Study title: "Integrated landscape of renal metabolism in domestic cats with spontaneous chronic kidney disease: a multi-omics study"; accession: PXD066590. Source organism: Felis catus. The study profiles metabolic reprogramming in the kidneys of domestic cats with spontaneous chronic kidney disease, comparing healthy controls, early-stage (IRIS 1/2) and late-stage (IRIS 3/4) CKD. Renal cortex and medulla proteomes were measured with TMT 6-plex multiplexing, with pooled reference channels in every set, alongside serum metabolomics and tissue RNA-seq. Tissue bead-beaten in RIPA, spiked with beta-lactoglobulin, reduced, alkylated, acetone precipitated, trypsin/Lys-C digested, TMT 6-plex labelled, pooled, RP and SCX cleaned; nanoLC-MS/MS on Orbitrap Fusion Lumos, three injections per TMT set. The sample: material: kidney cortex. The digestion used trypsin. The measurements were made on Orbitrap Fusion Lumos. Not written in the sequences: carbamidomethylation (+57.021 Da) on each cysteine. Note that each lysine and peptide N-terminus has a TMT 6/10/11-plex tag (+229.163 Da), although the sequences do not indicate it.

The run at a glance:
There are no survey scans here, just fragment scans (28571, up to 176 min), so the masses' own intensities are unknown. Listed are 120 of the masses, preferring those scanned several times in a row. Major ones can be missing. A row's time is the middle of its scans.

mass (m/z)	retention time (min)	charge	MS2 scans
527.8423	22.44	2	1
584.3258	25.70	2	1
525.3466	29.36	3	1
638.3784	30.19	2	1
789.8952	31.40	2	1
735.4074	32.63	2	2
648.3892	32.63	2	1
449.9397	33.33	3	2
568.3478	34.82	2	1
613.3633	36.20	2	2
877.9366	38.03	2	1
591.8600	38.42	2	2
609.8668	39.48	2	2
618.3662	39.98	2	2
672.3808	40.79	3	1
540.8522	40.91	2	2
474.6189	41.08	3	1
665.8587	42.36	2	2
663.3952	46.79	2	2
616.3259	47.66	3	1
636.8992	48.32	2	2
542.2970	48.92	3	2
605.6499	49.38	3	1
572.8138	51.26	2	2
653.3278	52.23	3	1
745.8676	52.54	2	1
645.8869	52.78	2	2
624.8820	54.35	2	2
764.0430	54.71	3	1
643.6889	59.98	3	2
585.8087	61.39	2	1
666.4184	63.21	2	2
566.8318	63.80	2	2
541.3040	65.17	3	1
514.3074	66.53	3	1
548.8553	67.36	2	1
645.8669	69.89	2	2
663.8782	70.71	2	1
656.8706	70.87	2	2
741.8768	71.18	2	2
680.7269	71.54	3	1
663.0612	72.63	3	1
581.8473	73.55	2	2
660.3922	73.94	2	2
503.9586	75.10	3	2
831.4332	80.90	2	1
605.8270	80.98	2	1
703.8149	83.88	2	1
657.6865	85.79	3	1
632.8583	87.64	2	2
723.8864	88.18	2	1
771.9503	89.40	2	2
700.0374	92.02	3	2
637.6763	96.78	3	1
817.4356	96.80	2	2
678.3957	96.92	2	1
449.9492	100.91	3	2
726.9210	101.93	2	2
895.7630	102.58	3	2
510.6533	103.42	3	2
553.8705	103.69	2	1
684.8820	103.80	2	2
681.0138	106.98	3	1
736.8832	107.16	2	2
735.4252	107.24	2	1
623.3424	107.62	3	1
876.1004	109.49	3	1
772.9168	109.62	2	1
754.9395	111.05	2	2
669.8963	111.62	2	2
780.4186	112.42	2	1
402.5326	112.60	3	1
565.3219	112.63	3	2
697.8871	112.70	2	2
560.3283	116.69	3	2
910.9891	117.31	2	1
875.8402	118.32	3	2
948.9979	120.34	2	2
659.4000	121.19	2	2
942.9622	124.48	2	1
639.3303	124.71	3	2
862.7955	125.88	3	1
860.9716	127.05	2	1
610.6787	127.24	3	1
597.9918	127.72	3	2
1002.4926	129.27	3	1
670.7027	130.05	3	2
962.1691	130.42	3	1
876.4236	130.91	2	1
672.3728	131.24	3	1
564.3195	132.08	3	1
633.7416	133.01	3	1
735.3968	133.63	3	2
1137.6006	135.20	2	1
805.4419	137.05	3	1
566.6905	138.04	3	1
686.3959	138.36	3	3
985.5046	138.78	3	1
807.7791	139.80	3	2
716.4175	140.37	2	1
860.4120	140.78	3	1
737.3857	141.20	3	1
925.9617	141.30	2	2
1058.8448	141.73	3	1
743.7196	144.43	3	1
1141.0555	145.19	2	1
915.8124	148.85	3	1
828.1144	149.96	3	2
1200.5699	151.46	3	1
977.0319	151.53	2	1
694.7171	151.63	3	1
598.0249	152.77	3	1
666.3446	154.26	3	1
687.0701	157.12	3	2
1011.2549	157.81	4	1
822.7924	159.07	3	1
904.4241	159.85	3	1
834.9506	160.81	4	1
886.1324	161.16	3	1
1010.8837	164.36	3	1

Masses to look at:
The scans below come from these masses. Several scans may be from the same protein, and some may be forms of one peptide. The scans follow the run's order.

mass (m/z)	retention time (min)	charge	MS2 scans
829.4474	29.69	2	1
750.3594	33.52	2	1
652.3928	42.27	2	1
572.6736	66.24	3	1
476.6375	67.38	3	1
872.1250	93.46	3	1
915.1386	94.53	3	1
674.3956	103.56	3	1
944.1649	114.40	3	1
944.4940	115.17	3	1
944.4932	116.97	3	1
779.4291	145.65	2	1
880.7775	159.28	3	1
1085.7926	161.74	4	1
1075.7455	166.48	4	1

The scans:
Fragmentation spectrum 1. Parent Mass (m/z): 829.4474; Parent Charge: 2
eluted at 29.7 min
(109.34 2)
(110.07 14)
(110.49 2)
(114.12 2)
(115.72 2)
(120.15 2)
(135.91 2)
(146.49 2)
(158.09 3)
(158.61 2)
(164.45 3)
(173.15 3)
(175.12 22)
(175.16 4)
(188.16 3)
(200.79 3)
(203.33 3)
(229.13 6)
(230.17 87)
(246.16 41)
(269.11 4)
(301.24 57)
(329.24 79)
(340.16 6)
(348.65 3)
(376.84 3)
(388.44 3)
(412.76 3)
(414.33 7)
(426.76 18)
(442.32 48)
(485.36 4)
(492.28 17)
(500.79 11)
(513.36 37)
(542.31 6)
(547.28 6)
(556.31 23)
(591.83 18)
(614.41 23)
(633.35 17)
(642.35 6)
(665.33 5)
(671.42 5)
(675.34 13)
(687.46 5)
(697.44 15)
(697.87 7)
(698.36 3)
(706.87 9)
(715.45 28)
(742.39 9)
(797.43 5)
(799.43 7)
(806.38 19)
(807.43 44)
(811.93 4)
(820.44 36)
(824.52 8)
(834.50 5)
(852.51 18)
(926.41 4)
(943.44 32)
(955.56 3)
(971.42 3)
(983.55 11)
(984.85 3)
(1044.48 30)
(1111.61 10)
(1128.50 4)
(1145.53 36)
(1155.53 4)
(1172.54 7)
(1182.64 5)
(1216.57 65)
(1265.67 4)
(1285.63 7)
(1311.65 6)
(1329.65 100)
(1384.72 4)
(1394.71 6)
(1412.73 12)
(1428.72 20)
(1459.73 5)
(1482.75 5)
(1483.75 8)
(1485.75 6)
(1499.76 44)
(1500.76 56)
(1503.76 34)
Peptide: VLATTHMQATEAR [near certain]
Protein: Aminopeptidase N (ANPEP, P79171)
Ion assignments:
immonium H	110.07
y1-17	158.09
y1	175.12
y2-17	229.13
tag ion	230.17
y2	246.16
HM internal	269.11
a1	301.24
b1	329.24
TTH internal	340.16
a2	414.33
b6^2	426.76
b2	442.32
a3	485.36
b7^2	492.28
b3	513.36
y5	547.28
b8^2	556.31
b9^2	591.83
b4	614.41
b10-18^2	633.35
b10^2	642.35
y12^2	665.33
y6	675.34
a5	687.46
b5-18	697.44
b11-18^2	697.87
b11-17^2	698.36
b11^2	706.87
b5	715.45
b12^2	742.39
y7	806.38
precursor-18^2	820.44
a6	824.52
b6-18	834.50
b6	852.51
y8-17	926.41
y8	943.44
a7	955.56
b7	983.55
y9	1044.48
b8	1111.61
y10-17	1128.50
y10	1145.53
b9	1182.64
y11	1216.57
b10-18	1265.67
y12-18	1311.65
y12	1329.65
b11	1412.73

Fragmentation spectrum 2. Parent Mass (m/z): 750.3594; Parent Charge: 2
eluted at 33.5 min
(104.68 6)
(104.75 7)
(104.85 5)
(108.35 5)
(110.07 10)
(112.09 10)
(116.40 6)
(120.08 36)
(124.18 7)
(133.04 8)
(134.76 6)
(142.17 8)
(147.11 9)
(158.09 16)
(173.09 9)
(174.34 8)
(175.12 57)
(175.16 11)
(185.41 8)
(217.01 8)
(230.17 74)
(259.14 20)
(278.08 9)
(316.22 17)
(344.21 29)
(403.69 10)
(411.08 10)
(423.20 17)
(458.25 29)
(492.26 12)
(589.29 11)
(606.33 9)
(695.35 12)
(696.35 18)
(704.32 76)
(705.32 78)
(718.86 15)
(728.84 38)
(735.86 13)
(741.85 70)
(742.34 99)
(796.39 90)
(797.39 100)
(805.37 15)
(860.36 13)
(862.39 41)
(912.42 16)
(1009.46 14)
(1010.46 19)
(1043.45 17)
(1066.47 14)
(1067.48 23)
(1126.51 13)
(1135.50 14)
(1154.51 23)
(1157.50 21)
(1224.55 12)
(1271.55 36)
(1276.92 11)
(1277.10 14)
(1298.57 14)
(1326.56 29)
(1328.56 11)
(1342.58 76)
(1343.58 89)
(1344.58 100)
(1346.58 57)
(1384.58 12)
Peptide: NNMDTGFGSATR [near certain]
Protein: Aminopeptidase N (ANPEP, P79171)
Ion assignments:
immonium R-17	112.09
immonium F	120.08
y1-17	158.09
y1	175.12
tag ion	230.17
y2-17	259.14
a1	316.22
b1	344.21
b2	458.25
b3	589.29
y7	695.35
b4	704.32
y8	796.39
b5	805.37
b6	862.39
b7	1009.46
b8	1066.47
b9-18	1135.50
b10	1224.55

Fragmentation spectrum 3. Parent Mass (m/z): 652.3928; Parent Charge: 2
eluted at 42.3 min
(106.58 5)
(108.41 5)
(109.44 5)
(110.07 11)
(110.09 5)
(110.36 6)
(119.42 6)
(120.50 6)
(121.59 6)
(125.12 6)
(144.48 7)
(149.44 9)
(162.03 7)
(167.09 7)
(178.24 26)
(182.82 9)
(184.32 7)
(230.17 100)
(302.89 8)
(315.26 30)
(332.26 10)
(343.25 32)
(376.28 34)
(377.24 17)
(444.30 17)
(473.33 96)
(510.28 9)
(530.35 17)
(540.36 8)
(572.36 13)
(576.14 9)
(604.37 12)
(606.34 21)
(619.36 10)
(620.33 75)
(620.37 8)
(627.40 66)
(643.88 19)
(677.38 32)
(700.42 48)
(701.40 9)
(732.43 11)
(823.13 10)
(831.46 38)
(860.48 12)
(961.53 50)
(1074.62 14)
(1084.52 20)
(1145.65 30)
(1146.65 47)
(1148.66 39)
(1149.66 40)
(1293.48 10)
Peptide: ITQQMPK [near certain]
Protein: Vigilin (HDLBP, A0ABI7XHM9)
Ion assignments:
tag ion	230.17
a1	315.26
b1	343.25
y1	376.28
b2	444.30
y2	473.33
b3	572.36
y3	604.37
precursor-17^2	643.88
b4	700.42
y4	732.43
b5	831.46
y5	860.48
y6	961.53

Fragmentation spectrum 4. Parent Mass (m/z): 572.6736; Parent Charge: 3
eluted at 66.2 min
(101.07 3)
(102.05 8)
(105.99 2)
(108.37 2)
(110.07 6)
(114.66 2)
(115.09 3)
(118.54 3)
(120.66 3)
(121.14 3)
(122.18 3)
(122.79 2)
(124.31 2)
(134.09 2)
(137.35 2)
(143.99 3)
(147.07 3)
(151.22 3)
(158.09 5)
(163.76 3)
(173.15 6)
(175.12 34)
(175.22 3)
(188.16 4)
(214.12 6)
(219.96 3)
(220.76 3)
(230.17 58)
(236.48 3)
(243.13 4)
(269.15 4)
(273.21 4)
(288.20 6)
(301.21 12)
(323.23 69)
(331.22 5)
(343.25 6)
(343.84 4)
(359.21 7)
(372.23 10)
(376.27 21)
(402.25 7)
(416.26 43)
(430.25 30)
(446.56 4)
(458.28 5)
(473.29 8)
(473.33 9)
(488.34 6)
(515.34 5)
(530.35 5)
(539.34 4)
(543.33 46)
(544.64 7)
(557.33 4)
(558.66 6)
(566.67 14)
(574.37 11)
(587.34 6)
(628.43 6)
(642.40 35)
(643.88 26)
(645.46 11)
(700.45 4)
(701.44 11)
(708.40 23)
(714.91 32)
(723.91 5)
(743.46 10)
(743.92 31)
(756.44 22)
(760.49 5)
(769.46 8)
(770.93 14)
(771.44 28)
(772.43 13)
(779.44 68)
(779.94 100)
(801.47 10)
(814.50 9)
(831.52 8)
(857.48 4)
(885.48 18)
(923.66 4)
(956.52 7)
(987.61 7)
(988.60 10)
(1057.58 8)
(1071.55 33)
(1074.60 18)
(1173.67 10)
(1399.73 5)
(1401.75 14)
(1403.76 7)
Peptide: AELVNEADKLR [near certain]
Protein: Aminopeptidase N (ANPEP, P79171)
Ion assignments:
immonium E	102.05
y1-17	158.09
y1	175.12
VN internal	214.12
tag ion	230.17
EL internal	243.13
a1	273.21
y2	288.20
b1	301.21
y3^2	323.23
y4-17^2	372.23
a2	402.25
y5^2	416.26
b2	430.25
DK internal	473.29
a3	515.34
b3	543.33
precursor-18^3	566.67
y8^2	587.34
y3-17	628.43
b4	642.40
y9^2	643.88
y3	645.46
y10^2	708.40
b9^2	714.91
y4-17	743.46
b5	756.44
y4	760.49
b10^2	771.44
y5-17	814.50
y5	831.52
b6	885.48
b7	956.52
y7-17	1057.58
b8	1071.55
y7	1074.60
y8	1173.67

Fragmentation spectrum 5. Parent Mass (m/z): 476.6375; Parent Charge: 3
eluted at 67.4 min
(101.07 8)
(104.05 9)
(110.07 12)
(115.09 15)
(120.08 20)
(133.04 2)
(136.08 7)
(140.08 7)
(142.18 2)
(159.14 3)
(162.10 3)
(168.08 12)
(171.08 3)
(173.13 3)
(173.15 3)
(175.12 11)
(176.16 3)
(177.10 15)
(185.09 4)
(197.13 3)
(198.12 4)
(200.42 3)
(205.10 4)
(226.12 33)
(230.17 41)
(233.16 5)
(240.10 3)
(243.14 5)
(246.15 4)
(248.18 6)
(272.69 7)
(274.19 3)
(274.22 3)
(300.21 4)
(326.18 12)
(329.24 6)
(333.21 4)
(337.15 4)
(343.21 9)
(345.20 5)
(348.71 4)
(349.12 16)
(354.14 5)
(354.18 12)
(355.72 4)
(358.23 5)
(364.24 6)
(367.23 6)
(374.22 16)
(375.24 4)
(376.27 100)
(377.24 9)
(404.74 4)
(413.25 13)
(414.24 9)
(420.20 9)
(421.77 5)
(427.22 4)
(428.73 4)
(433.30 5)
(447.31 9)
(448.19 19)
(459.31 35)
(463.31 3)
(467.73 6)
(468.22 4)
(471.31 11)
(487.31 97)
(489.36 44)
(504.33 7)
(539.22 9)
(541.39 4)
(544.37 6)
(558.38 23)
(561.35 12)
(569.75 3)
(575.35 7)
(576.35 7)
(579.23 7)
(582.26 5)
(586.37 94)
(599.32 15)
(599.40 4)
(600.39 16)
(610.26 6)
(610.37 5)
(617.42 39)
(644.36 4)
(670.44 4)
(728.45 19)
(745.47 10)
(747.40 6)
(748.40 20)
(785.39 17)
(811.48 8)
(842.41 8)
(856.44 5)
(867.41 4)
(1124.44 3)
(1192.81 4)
Peptide: SGLVPQQIK [near certain]
Protein: Vigilin (HDLBP, A0ABI7XHM9)
Ion assignments:
immonium Q	101.07
VP internal	197.13
PQ-28 internal	198.12
PQ internal	226.12
tag ion	230.17
PQQ internal	354.18
b2	374.22
y1	376.27
y5-17^2	413.25
y5^2	421.77
a3	459.31
b3	487.31
y2	489.36
a4	558.38
b4	586.37
y3-18	599.40
y3-17	600.39
y3	617.42
y4-17	728.45
y4	745.47
b6	811.48

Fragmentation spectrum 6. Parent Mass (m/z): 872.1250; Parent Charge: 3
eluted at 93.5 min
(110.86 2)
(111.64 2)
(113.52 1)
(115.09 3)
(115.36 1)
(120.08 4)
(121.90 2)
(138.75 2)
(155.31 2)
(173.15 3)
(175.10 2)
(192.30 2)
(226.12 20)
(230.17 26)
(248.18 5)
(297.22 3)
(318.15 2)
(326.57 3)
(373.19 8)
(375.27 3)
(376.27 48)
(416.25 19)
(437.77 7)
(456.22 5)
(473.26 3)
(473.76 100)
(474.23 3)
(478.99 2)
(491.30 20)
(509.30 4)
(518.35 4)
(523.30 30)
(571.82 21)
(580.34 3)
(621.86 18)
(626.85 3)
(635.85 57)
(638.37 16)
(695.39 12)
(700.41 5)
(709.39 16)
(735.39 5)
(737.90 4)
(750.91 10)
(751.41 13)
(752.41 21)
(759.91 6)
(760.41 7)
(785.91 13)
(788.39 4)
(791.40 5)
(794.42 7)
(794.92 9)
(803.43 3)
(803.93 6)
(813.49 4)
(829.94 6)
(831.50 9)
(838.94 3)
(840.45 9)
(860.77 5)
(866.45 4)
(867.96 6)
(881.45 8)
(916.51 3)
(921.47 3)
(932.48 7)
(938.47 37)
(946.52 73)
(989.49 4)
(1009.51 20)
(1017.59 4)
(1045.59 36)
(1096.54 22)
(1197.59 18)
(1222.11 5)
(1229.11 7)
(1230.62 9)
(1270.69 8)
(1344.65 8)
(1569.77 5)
Peptide: KEDDVPQFTSAGENFDK [near certain]
Protein: Cytosol aminopeptidase (LAP3, A0ABI7ZFA4)
Ion assignments:
immonium F	120.08
PQ internal	226.12
tag ion	230.17
PQF internal	373.19
y1	376.27
b3^2	416.25
b4^2	473.76
PQFT internal	474.23
y2	491.30
b5^2	523.30
b6^2	571.82
b7-18^2	626.85
b7^2	635.85
y3	638.37
b8^2	709.39
y4-17	735.39
b9-18^2	750.91
b9-18^2+i	751.41
y4	752.41
b9^2	759.91
b9^2+i	760.41
b10-18^2	794.42
b10-18^2+i	794.92
b10^2	803.43
b10^2+i	803.93
b3-18	813.49
b11-18^2	829.94
b3	831.50
b11^2	838.94
precursor-17^3	866.45
y5	881.45
y6	938.47
b4	946.52
y7	1009.51
a5	1017.59
b5	1045.59
y8	1096.54
y9	1197.59
b7	1270.69
y10	1344.65
y12	1569.77

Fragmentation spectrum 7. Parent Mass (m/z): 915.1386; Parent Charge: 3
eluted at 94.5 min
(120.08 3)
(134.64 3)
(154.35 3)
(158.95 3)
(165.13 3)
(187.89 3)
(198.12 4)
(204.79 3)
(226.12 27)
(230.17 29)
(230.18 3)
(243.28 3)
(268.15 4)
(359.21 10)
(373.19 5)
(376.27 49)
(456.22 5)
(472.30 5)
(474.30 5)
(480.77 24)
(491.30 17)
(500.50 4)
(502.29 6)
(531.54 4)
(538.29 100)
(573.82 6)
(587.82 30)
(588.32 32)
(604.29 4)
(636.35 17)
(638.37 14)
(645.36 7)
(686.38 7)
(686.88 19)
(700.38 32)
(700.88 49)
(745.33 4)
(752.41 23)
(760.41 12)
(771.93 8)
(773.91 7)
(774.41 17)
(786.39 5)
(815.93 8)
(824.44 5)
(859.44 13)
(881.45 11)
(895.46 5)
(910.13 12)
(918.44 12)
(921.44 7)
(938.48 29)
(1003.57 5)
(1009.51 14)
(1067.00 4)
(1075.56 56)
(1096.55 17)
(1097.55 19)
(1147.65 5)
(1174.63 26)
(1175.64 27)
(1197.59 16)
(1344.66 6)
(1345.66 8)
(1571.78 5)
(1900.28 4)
Relative to scan 6, this peptide measures about 129.04 Da heavier. Shared peaks include scan 6's y3, y4, y5, y6, y7, y8, y9 and y10. Shifted by that mass, divided by the ion's charge: scan 6's b3^2 to 480.77 (b4^2 here), b4 to 1075.56 (b5 here), b4^2 to 538.29 (b5^2 here), b5 to 1174.63 (b6 here), b5^2 to 587.82 (b6^2 here).
Peptide: EKEDDVPQFTSAGENFDK [near certain]
Protein: Cytosol aminopeptidase (LAP3, A0ABI7ZFA4)
Ion assignments:
immonium F	120.08
PQ-28 internal	198.12
PQ internal	226.12
tag ion	230.17
b1	359.21
PQF internal	373.19
y1	376.27
b4^2	480.77
y2	491.30
b5^2	538.29
b6^2	587.82
b6^2+i	588.32
b7^2	636.35
y3	638.37
b8^2	700.38
b8^2+i	700.88
y4	752.41
b9^2	773.91
b10^2	824.44
y5	881.45
y6-17	921.44
y6	938.48
y7	1009.51
b5	1075.56
y8	1096.55
y8+i	1097.55
b6	1174.63
b6+i	1175.64
y9	1197.59
y10	1344.66
y10+i	1345.66

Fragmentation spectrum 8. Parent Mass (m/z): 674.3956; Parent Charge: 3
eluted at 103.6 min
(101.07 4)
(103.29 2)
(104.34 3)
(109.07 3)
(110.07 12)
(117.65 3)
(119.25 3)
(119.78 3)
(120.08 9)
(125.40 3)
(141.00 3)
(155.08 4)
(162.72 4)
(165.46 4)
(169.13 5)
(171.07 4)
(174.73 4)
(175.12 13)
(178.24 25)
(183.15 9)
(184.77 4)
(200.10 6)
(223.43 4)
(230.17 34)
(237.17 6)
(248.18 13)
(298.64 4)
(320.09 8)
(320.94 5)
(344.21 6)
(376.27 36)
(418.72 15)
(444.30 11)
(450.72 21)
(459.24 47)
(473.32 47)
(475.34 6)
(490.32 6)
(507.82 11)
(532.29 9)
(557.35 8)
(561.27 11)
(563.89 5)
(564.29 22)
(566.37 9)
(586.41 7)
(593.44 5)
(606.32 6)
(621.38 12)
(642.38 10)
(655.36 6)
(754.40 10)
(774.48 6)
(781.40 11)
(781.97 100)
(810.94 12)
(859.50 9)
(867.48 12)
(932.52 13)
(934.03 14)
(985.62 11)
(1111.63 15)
Peptide: NDPVVRPLGSENLLLR [near certain]
Protein: Phospholipid-transporting ATPase (ATP11A, A0ABI7YX21)
Ion assignments:
y1	175.12
tag ion	230.17
b1	344.21
b2	459.24
b4	655.36
b12^2	754.40
y14^2	781.97
b13^2	810.94
b14^2	867.48
y10	1111.63

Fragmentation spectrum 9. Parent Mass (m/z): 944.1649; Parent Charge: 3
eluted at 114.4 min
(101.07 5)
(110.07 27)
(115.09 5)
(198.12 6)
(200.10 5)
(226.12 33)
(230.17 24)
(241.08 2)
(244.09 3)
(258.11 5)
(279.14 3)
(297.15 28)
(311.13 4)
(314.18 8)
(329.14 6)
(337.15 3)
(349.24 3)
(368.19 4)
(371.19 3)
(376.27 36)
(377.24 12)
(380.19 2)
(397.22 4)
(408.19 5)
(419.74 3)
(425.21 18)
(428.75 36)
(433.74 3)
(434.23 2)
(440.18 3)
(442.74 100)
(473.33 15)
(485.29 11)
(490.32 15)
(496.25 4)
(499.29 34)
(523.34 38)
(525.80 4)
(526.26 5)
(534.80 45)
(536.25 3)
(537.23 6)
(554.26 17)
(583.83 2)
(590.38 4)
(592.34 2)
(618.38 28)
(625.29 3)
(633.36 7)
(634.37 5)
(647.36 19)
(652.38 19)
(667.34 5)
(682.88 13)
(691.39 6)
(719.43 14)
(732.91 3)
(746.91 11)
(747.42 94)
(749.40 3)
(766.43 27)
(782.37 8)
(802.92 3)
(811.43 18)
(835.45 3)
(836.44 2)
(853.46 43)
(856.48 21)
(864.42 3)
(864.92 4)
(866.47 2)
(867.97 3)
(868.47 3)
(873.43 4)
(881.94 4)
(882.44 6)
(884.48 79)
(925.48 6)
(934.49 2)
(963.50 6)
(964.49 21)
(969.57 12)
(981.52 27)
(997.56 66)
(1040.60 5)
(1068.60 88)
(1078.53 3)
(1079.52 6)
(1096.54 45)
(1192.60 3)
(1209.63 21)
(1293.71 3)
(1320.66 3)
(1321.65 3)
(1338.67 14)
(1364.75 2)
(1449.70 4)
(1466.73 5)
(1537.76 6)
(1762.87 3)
Peptide: FLQEHLAPQAQEIDQSNEFK [near certain]
Protein: Isovaleryl-CoA dehydrogenase, mitochondrial (IVD, A0ABI7Y7Z3)
Ion assignments:
immonium Q	101.07
immonium H	110.07
PQ-28 internal	198.12
QA internal	200.10
PQ internal	226.12
tag ion	230.17
DQ internal	244.09
QE internal	258.11
APQ internal	297.15
AQE-18 internal	311.13
AQE internal	329.14
a1	349.24
APQA internal	368.19
LQE internal	371.19
y1	376.27
b1	377.24
EHL internal	380.19
PQAQ internal	425.21
b5-18^2	433.74
b5-17^2	434.23
b5^2	442.74
b2	490.32
b6^2	499.29
y2	523.34
b7-18^2	525.80
b7^2	534.80
PQAQE internal	554.26
a3	590.38
b3	618.38
y3-18	634.37
b9^2	647.36
y3	652.38
PQAQEI internal	667.34
b10^2	682.88
a4	719.43
b11^2	746.91
b4	747.42
y4-17	749.40
y4	766.43
b12-17^2	802.92
b12^2	811.43
y5-18	835.45
y5-17	836.44
y5	853.46
a5	856.48
b5-18	866.47
b13^2	867.97
b13^2+i	868.47
y13-17^2	873.43
y13^2	881.94
y13^2+i	882.44
b5	884.48
b14^2	925.48
y6-18	963.50
y6-17	964.49
a6	969.57
y6	981.52
b6	997.56
a7	1040.60
b7	1068.60
y7-18	1078.53
y7-17	1079.52
y7	1096.54
y8-17	1192.60
y8	1209.63
b9	1293.71
y9-18	1320.66
y9-17	1321.65
y9	1338.67
b10	1364.75
y10-17	1449.70
y10	1466.73
y11	1537.76
y13	1762.87

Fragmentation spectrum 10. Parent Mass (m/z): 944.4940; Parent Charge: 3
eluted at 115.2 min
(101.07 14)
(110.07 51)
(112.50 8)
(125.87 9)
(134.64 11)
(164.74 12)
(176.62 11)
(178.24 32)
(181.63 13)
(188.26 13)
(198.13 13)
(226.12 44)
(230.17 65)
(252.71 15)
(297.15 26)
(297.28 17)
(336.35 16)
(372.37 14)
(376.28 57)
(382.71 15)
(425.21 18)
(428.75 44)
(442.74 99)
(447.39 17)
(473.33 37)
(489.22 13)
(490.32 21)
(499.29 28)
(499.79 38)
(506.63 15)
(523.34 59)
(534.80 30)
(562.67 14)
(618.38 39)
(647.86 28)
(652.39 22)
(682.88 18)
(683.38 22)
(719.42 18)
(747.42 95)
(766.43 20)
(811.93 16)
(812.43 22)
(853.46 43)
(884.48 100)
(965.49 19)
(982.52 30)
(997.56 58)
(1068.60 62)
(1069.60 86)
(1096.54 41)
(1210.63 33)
Relative to scan 9, the neutral mass is about 0.99 Da heavier. The peaks in common include scan 9's b7, b7^2, y1, y2, y3, y4, y5 and y7. Moved by the same mass, divided by the ion's charge: scan 9's b9^2 to 647.86, b10^2 to 683.38.
Peptide: FLQEHLAPQ[Deamidated]AQEIDQSNEFK [likely]; or FLQEHLAPQAQ[Deamidated]EIDQSNEFK [long shot]
Protein: Isovaleryl-CoA dehydrogenase, mitochondrial (IVD, A0ABI7Y7Z3)
Ion assignments (first sequence):
immonium Q	101.07
immonium H	110.07
tag ion	230.17
y1	376.28
b5^2	442.74
b2	490.32
b6^2	499.29
y2	523.34
b7^2	534.80
b3	618.38
b9^2	647.86
y3	652.39
b10^2	683.38
a4	719.42
b4	747.42
y4	766.43
y5	853.46
b5	884.48
y15-18^2	965.49
b6	997.56
b7	1068.60
y7	1096.54

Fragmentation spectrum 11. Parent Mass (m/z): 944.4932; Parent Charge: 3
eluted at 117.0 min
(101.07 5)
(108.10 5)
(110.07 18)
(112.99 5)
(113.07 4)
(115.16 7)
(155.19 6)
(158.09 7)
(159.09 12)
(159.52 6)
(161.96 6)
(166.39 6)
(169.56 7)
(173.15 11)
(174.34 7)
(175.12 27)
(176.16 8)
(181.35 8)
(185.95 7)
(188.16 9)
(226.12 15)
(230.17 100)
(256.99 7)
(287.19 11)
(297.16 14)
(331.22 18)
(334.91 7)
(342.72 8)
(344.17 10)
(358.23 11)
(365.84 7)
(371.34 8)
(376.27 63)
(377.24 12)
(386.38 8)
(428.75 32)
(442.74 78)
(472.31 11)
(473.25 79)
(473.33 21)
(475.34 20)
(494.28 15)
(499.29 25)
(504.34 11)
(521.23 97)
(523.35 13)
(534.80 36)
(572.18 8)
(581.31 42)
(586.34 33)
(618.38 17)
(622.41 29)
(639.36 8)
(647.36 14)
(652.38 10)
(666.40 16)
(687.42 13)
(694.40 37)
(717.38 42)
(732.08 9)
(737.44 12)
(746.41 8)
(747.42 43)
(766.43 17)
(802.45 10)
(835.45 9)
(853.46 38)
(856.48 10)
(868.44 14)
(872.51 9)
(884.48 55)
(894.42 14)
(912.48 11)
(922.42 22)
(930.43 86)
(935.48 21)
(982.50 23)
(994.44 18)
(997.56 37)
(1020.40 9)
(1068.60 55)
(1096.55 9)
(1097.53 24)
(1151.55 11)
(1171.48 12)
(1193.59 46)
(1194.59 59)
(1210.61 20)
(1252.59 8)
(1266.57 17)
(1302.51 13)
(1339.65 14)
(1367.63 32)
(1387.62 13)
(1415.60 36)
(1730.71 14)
Against scan 9, the neutral mass is about 0.98 Da heavier. Recurring here: scan 9's b7, b7^2, b9^2, y1, y2, y3, y4 and y5. Moved by the same mass: scan 9's y6 to 982.50, y7 to 1097.53, y8 to 1210.61, y9 to 1339.65.
Peptide: FLQEHLAPQAQEIDQ[Deamidated]SNEFK [near certain]
Protein: Isovaleryl-CoA dehydrogenase, mitochondrial (IVD, A0ABI7Y7Z3)
Ion assignments:
immonium Q	101.07
immonium H	110.07
tag ion	230.17
APQ internal	297.16
y1	376.27
b1	377.24
b5^2	442.74
b2-18	472.31
b6^2	499.29
y2	523.35
b7^2	534.80
b3	618.38
b9^2	647.36
y3	652.38
b4	747.42
y4	766.43
y5-18	835.45
y5	853.46
a5	856.48
b5	884.48
y6	982.50
b6	997.56
b7	1068.60
y7	1097.53
y8-17	1193.59
y8-17+i	1194.59
y8	1210.61
y9	1339.65

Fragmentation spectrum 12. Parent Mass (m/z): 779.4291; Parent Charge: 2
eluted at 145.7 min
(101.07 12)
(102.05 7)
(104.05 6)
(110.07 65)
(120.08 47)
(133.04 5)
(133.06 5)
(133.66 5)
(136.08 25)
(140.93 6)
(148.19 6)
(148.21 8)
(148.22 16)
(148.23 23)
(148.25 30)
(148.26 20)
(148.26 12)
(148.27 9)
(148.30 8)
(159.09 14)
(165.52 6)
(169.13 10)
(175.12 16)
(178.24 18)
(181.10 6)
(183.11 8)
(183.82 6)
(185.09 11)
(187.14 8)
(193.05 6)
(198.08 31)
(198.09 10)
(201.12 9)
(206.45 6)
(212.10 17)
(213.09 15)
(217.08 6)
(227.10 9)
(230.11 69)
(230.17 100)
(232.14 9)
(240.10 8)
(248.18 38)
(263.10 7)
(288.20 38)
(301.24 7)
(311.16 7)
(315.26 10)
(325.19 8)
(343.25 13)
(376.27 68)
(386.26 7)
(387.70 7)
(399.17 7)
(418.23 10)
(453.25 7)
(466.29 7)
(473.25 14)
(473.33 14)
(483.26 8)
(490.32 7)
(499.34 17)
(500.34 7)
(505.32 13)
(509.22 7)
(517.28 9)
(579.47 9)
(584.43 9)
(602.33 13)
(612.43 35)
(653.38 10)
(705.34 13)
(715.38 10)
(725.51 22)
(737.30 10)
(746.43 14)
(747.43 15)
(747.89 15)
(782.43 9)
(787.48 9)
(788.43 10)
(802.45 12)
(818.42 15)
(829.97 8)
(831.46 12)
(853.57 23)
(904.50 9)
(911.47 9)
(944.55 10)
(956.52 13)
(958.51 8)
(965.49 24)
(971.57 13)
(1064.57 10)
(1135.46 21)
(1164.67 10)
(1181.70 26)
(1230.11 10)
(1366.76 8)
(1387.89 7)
Peptide: VGLILQNVDM[Oxidation]PN [near certain]
Protein: 1,4-alpha-glucan-branching enzyme (GBE1, Q6T308)
Ion assignments:
immonium Q	101.07
immonium M	104.05
y1	133.06
y2-18	212.10
y2-17	213.09
y2	230.11
tag ion	230.17
a1	301.24
b2	386.26
b3	499.34
a4	584.43
b4	612.43
b5	725.51
precursor-64^2	747.43
b6	853.57
b9-17	1164.67
b9	1181.70

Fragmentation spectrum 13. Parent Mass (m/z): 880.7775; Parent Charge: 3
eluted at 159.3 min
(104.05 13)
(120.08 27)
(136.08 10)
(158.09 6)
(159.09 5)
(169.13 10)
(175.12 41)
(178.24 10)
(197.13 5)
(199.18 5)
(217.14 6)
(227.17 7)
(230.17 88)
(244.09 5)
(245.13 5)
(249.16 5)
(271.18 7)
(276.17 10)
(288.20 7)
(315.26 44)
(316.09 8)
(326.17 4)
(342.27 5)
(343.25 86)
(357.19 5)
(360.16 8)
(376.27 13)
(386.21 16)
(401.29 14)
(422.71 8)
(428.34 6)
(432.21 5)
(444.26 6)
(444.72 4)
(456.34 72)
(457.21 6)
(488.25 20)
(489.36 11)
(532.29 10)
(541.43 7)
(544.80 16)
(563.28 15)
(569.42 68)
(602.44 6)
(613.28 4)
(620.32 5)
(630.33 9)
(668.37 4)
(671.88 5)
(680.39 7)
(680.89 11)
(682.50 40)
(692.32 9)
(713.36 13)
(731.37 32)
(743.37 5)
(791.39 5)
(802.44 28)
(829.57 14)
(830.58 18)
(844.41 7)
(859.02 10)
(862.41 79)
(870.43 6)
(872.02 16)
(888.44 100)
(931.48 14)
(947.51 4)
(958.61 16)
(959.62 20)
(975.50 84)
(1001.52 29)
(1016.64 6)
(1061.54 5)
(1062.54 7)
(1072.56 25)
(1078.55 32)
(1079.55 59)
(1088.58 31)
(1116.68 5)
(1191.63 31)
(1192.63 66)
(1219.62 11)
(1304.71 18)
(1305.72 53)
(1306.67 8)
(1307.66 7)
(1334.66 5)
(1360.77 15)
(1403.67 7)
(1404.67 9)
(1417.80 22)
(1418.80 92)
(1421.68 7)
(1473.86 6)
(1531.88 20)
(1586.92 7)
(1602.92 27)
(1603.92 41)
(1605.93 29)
Peptide: VDGETMIIMDSFALPVEGTETR [near certain]
Protein: MPN domain-containing protein (COPS5, A0ABI7WDK5)
Ion assignments:
immonium M	104.05
immonium F	120.08
y1-17	158.09
y1	175.12
tag ion	230.17
y2	276.17
PVE internal	326.17
IMD internal	360.16
b2	444.26
y8^2	444.72
y5	563.28
PVEGTE internal	613.28
b4	630.33
y6	692.32
b5-18	713.36
b5	731.37
y7	791.39
b6-18	844.41
b6	862.41
y8-18	870.43
y8	888.44
a7	947.51
b7	975.50
y9	1001.52
y10	1072.56
b8	1088.58
a9	1191.63
b9	1219.62
b10	1334.66
b11-18	1403.67
b11-18+i	1404.67
b11	1421.68

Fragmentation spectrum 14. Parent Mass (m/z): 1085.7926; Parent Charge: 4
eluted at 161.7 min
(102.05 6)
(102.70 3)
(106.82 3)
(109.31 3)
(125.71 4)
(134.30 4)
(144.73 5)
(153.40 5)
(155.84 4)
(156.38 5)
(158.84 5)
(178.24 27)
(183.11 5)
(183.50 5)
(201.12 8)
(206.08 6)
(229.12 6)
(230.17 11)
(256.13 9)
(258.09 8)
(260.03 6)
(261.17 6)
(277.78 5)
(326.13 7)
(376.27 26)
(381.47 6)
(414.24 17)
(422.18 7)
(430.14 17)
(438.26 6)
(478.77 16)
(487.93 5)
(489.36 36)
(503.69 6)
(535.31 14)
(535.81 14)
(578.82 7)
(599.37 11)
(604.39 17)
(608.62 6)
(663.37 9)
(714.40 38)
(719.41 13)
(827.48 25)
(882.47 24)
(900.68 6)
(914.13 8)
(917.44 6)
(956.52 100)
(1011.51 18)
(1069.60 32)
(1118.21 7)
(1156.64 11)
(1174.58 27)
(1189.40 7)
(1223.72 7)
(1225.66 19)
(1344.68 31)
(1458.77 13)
Peptide: QIQDLEISSVEVDPCGDAQAAAEGAVLGLYEYDDLK [very likely]
Protein: Cytosol aminopeptidase (LAP3, A0ABI7ZFA4)
Ion assignments:
immonium E	102.05
IS-18 internal	183.11
IS internal	201.12
DL internal	229.12
tag ion	230.17
PC internal	258.09
y1	376.27
DPCG internal	430.14
y2	489.36
b3	599.37
y3	604.39
b4	714.40
y4	719.41
b5	827.48
y5	882.47
b6	956.52
y6	1011.51
b7	1069.60
b8	1156.64
y7	1174.58
b9-18	1225.66
y9	1344.68

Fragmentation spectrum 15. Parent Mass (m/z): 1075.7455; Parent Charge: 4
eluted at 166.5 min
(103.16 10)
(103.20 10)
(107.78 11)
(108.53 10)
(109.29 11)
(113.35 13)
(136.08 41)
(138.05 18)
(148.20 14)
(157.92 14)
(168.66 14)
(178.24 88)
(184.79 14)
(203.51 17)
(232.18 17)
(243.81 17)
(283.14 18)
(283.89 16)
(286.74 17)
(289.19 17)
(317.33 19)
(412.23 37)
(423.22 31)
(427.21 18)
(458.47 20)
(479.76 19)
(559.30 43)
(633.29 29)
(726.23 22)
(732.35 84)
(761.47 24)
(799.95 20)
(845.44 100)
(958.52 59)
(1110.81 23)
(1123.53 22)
Peptide: DCAGVILYSAECATQVALDGIQCFGAN[Deamidated]GYINDFPM[Oxidation]GR [toss-up]; or DCAGVILYSAECATQVALDGIQCFGANGYIN[Deamidated]DFPM[Oxidation]GR [long shot]
Protein: Isovaleryl-CoA dehydrogenase, mitochondrial (IVD, A0ABI7Y7Z3), if the peptide is right
Ion assignments (first sequence):
immonium Y	136.08
y4-64	412.23
y5-64	559.30
b4	633.29
b5	732.35
b6	845.44
b7	958.52

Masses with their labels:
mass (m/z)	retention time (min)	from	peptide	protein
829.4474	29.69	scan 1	VLATTHMQATEAR	ANPEP
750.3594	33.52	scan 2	NNMDTGFGSATR	ANPEP
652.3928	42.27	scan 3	ITQQMPK	HDLBP
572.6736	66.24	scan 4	AELVNEADKLR	ANPEP
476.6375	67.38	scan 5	SGLVPQQIK	HDLBP
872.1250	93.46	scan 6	KEDDVPQFTSAGENFDK	LAP3
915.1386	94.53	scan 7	EKEDDVPQFTSAGENFDK	LAP3
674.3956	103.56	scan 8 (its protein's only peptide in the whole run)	NDPVVRPLGSENLLLR	ATP11A (rests on one peptide)
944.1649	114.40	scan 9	FLQEHLAPQAQEIDQSNEFK	IVD
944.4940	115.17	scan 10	FLQEHLAPQ[Deamidated]AQEIDQSNEFK (site uncertain)	IVD
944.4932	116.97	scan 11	FLQEHLAPQAQEIDQ[Deamidated]SNEFK	IVD
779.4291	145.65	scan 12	VGLILQNVDM[Oxidation]PN	GBE1
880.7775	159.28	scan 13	VDGETMIIMDSFALPVEGTETR	COPS5
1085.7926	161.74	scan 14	QIQDLEISSVEVDPCGDAQAAAEGAVLGLYEYDDLK	LAP3
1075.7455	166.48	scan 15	DCAGVILYSAECATQVALDGIQCFGAN[Deamidated]GYINDFPM[Oxidation]GR (only a guess)	IVD, if the peptide is right

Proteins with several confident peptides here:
- Scans 1, 2 and 4: 3 peptides of Aminopeptidase N (ANPEP, P79171). These scans cover residues 205-217, 820-830 and 925-936 of its 967 residues.
- Scans 3 and 5: 2 peptides of Vigilin (HDLBP, A0ABI7XHM9). These scans cover residues 17-25 and 390-396 of its 1268 residues.
- Scans 6, 7 and 14: 3 peptides of Cytosol aminopeptidase (LAP3, A0ABI7ZFA4). These scans cover residues 44-61 and 131-166 of its 519 residues.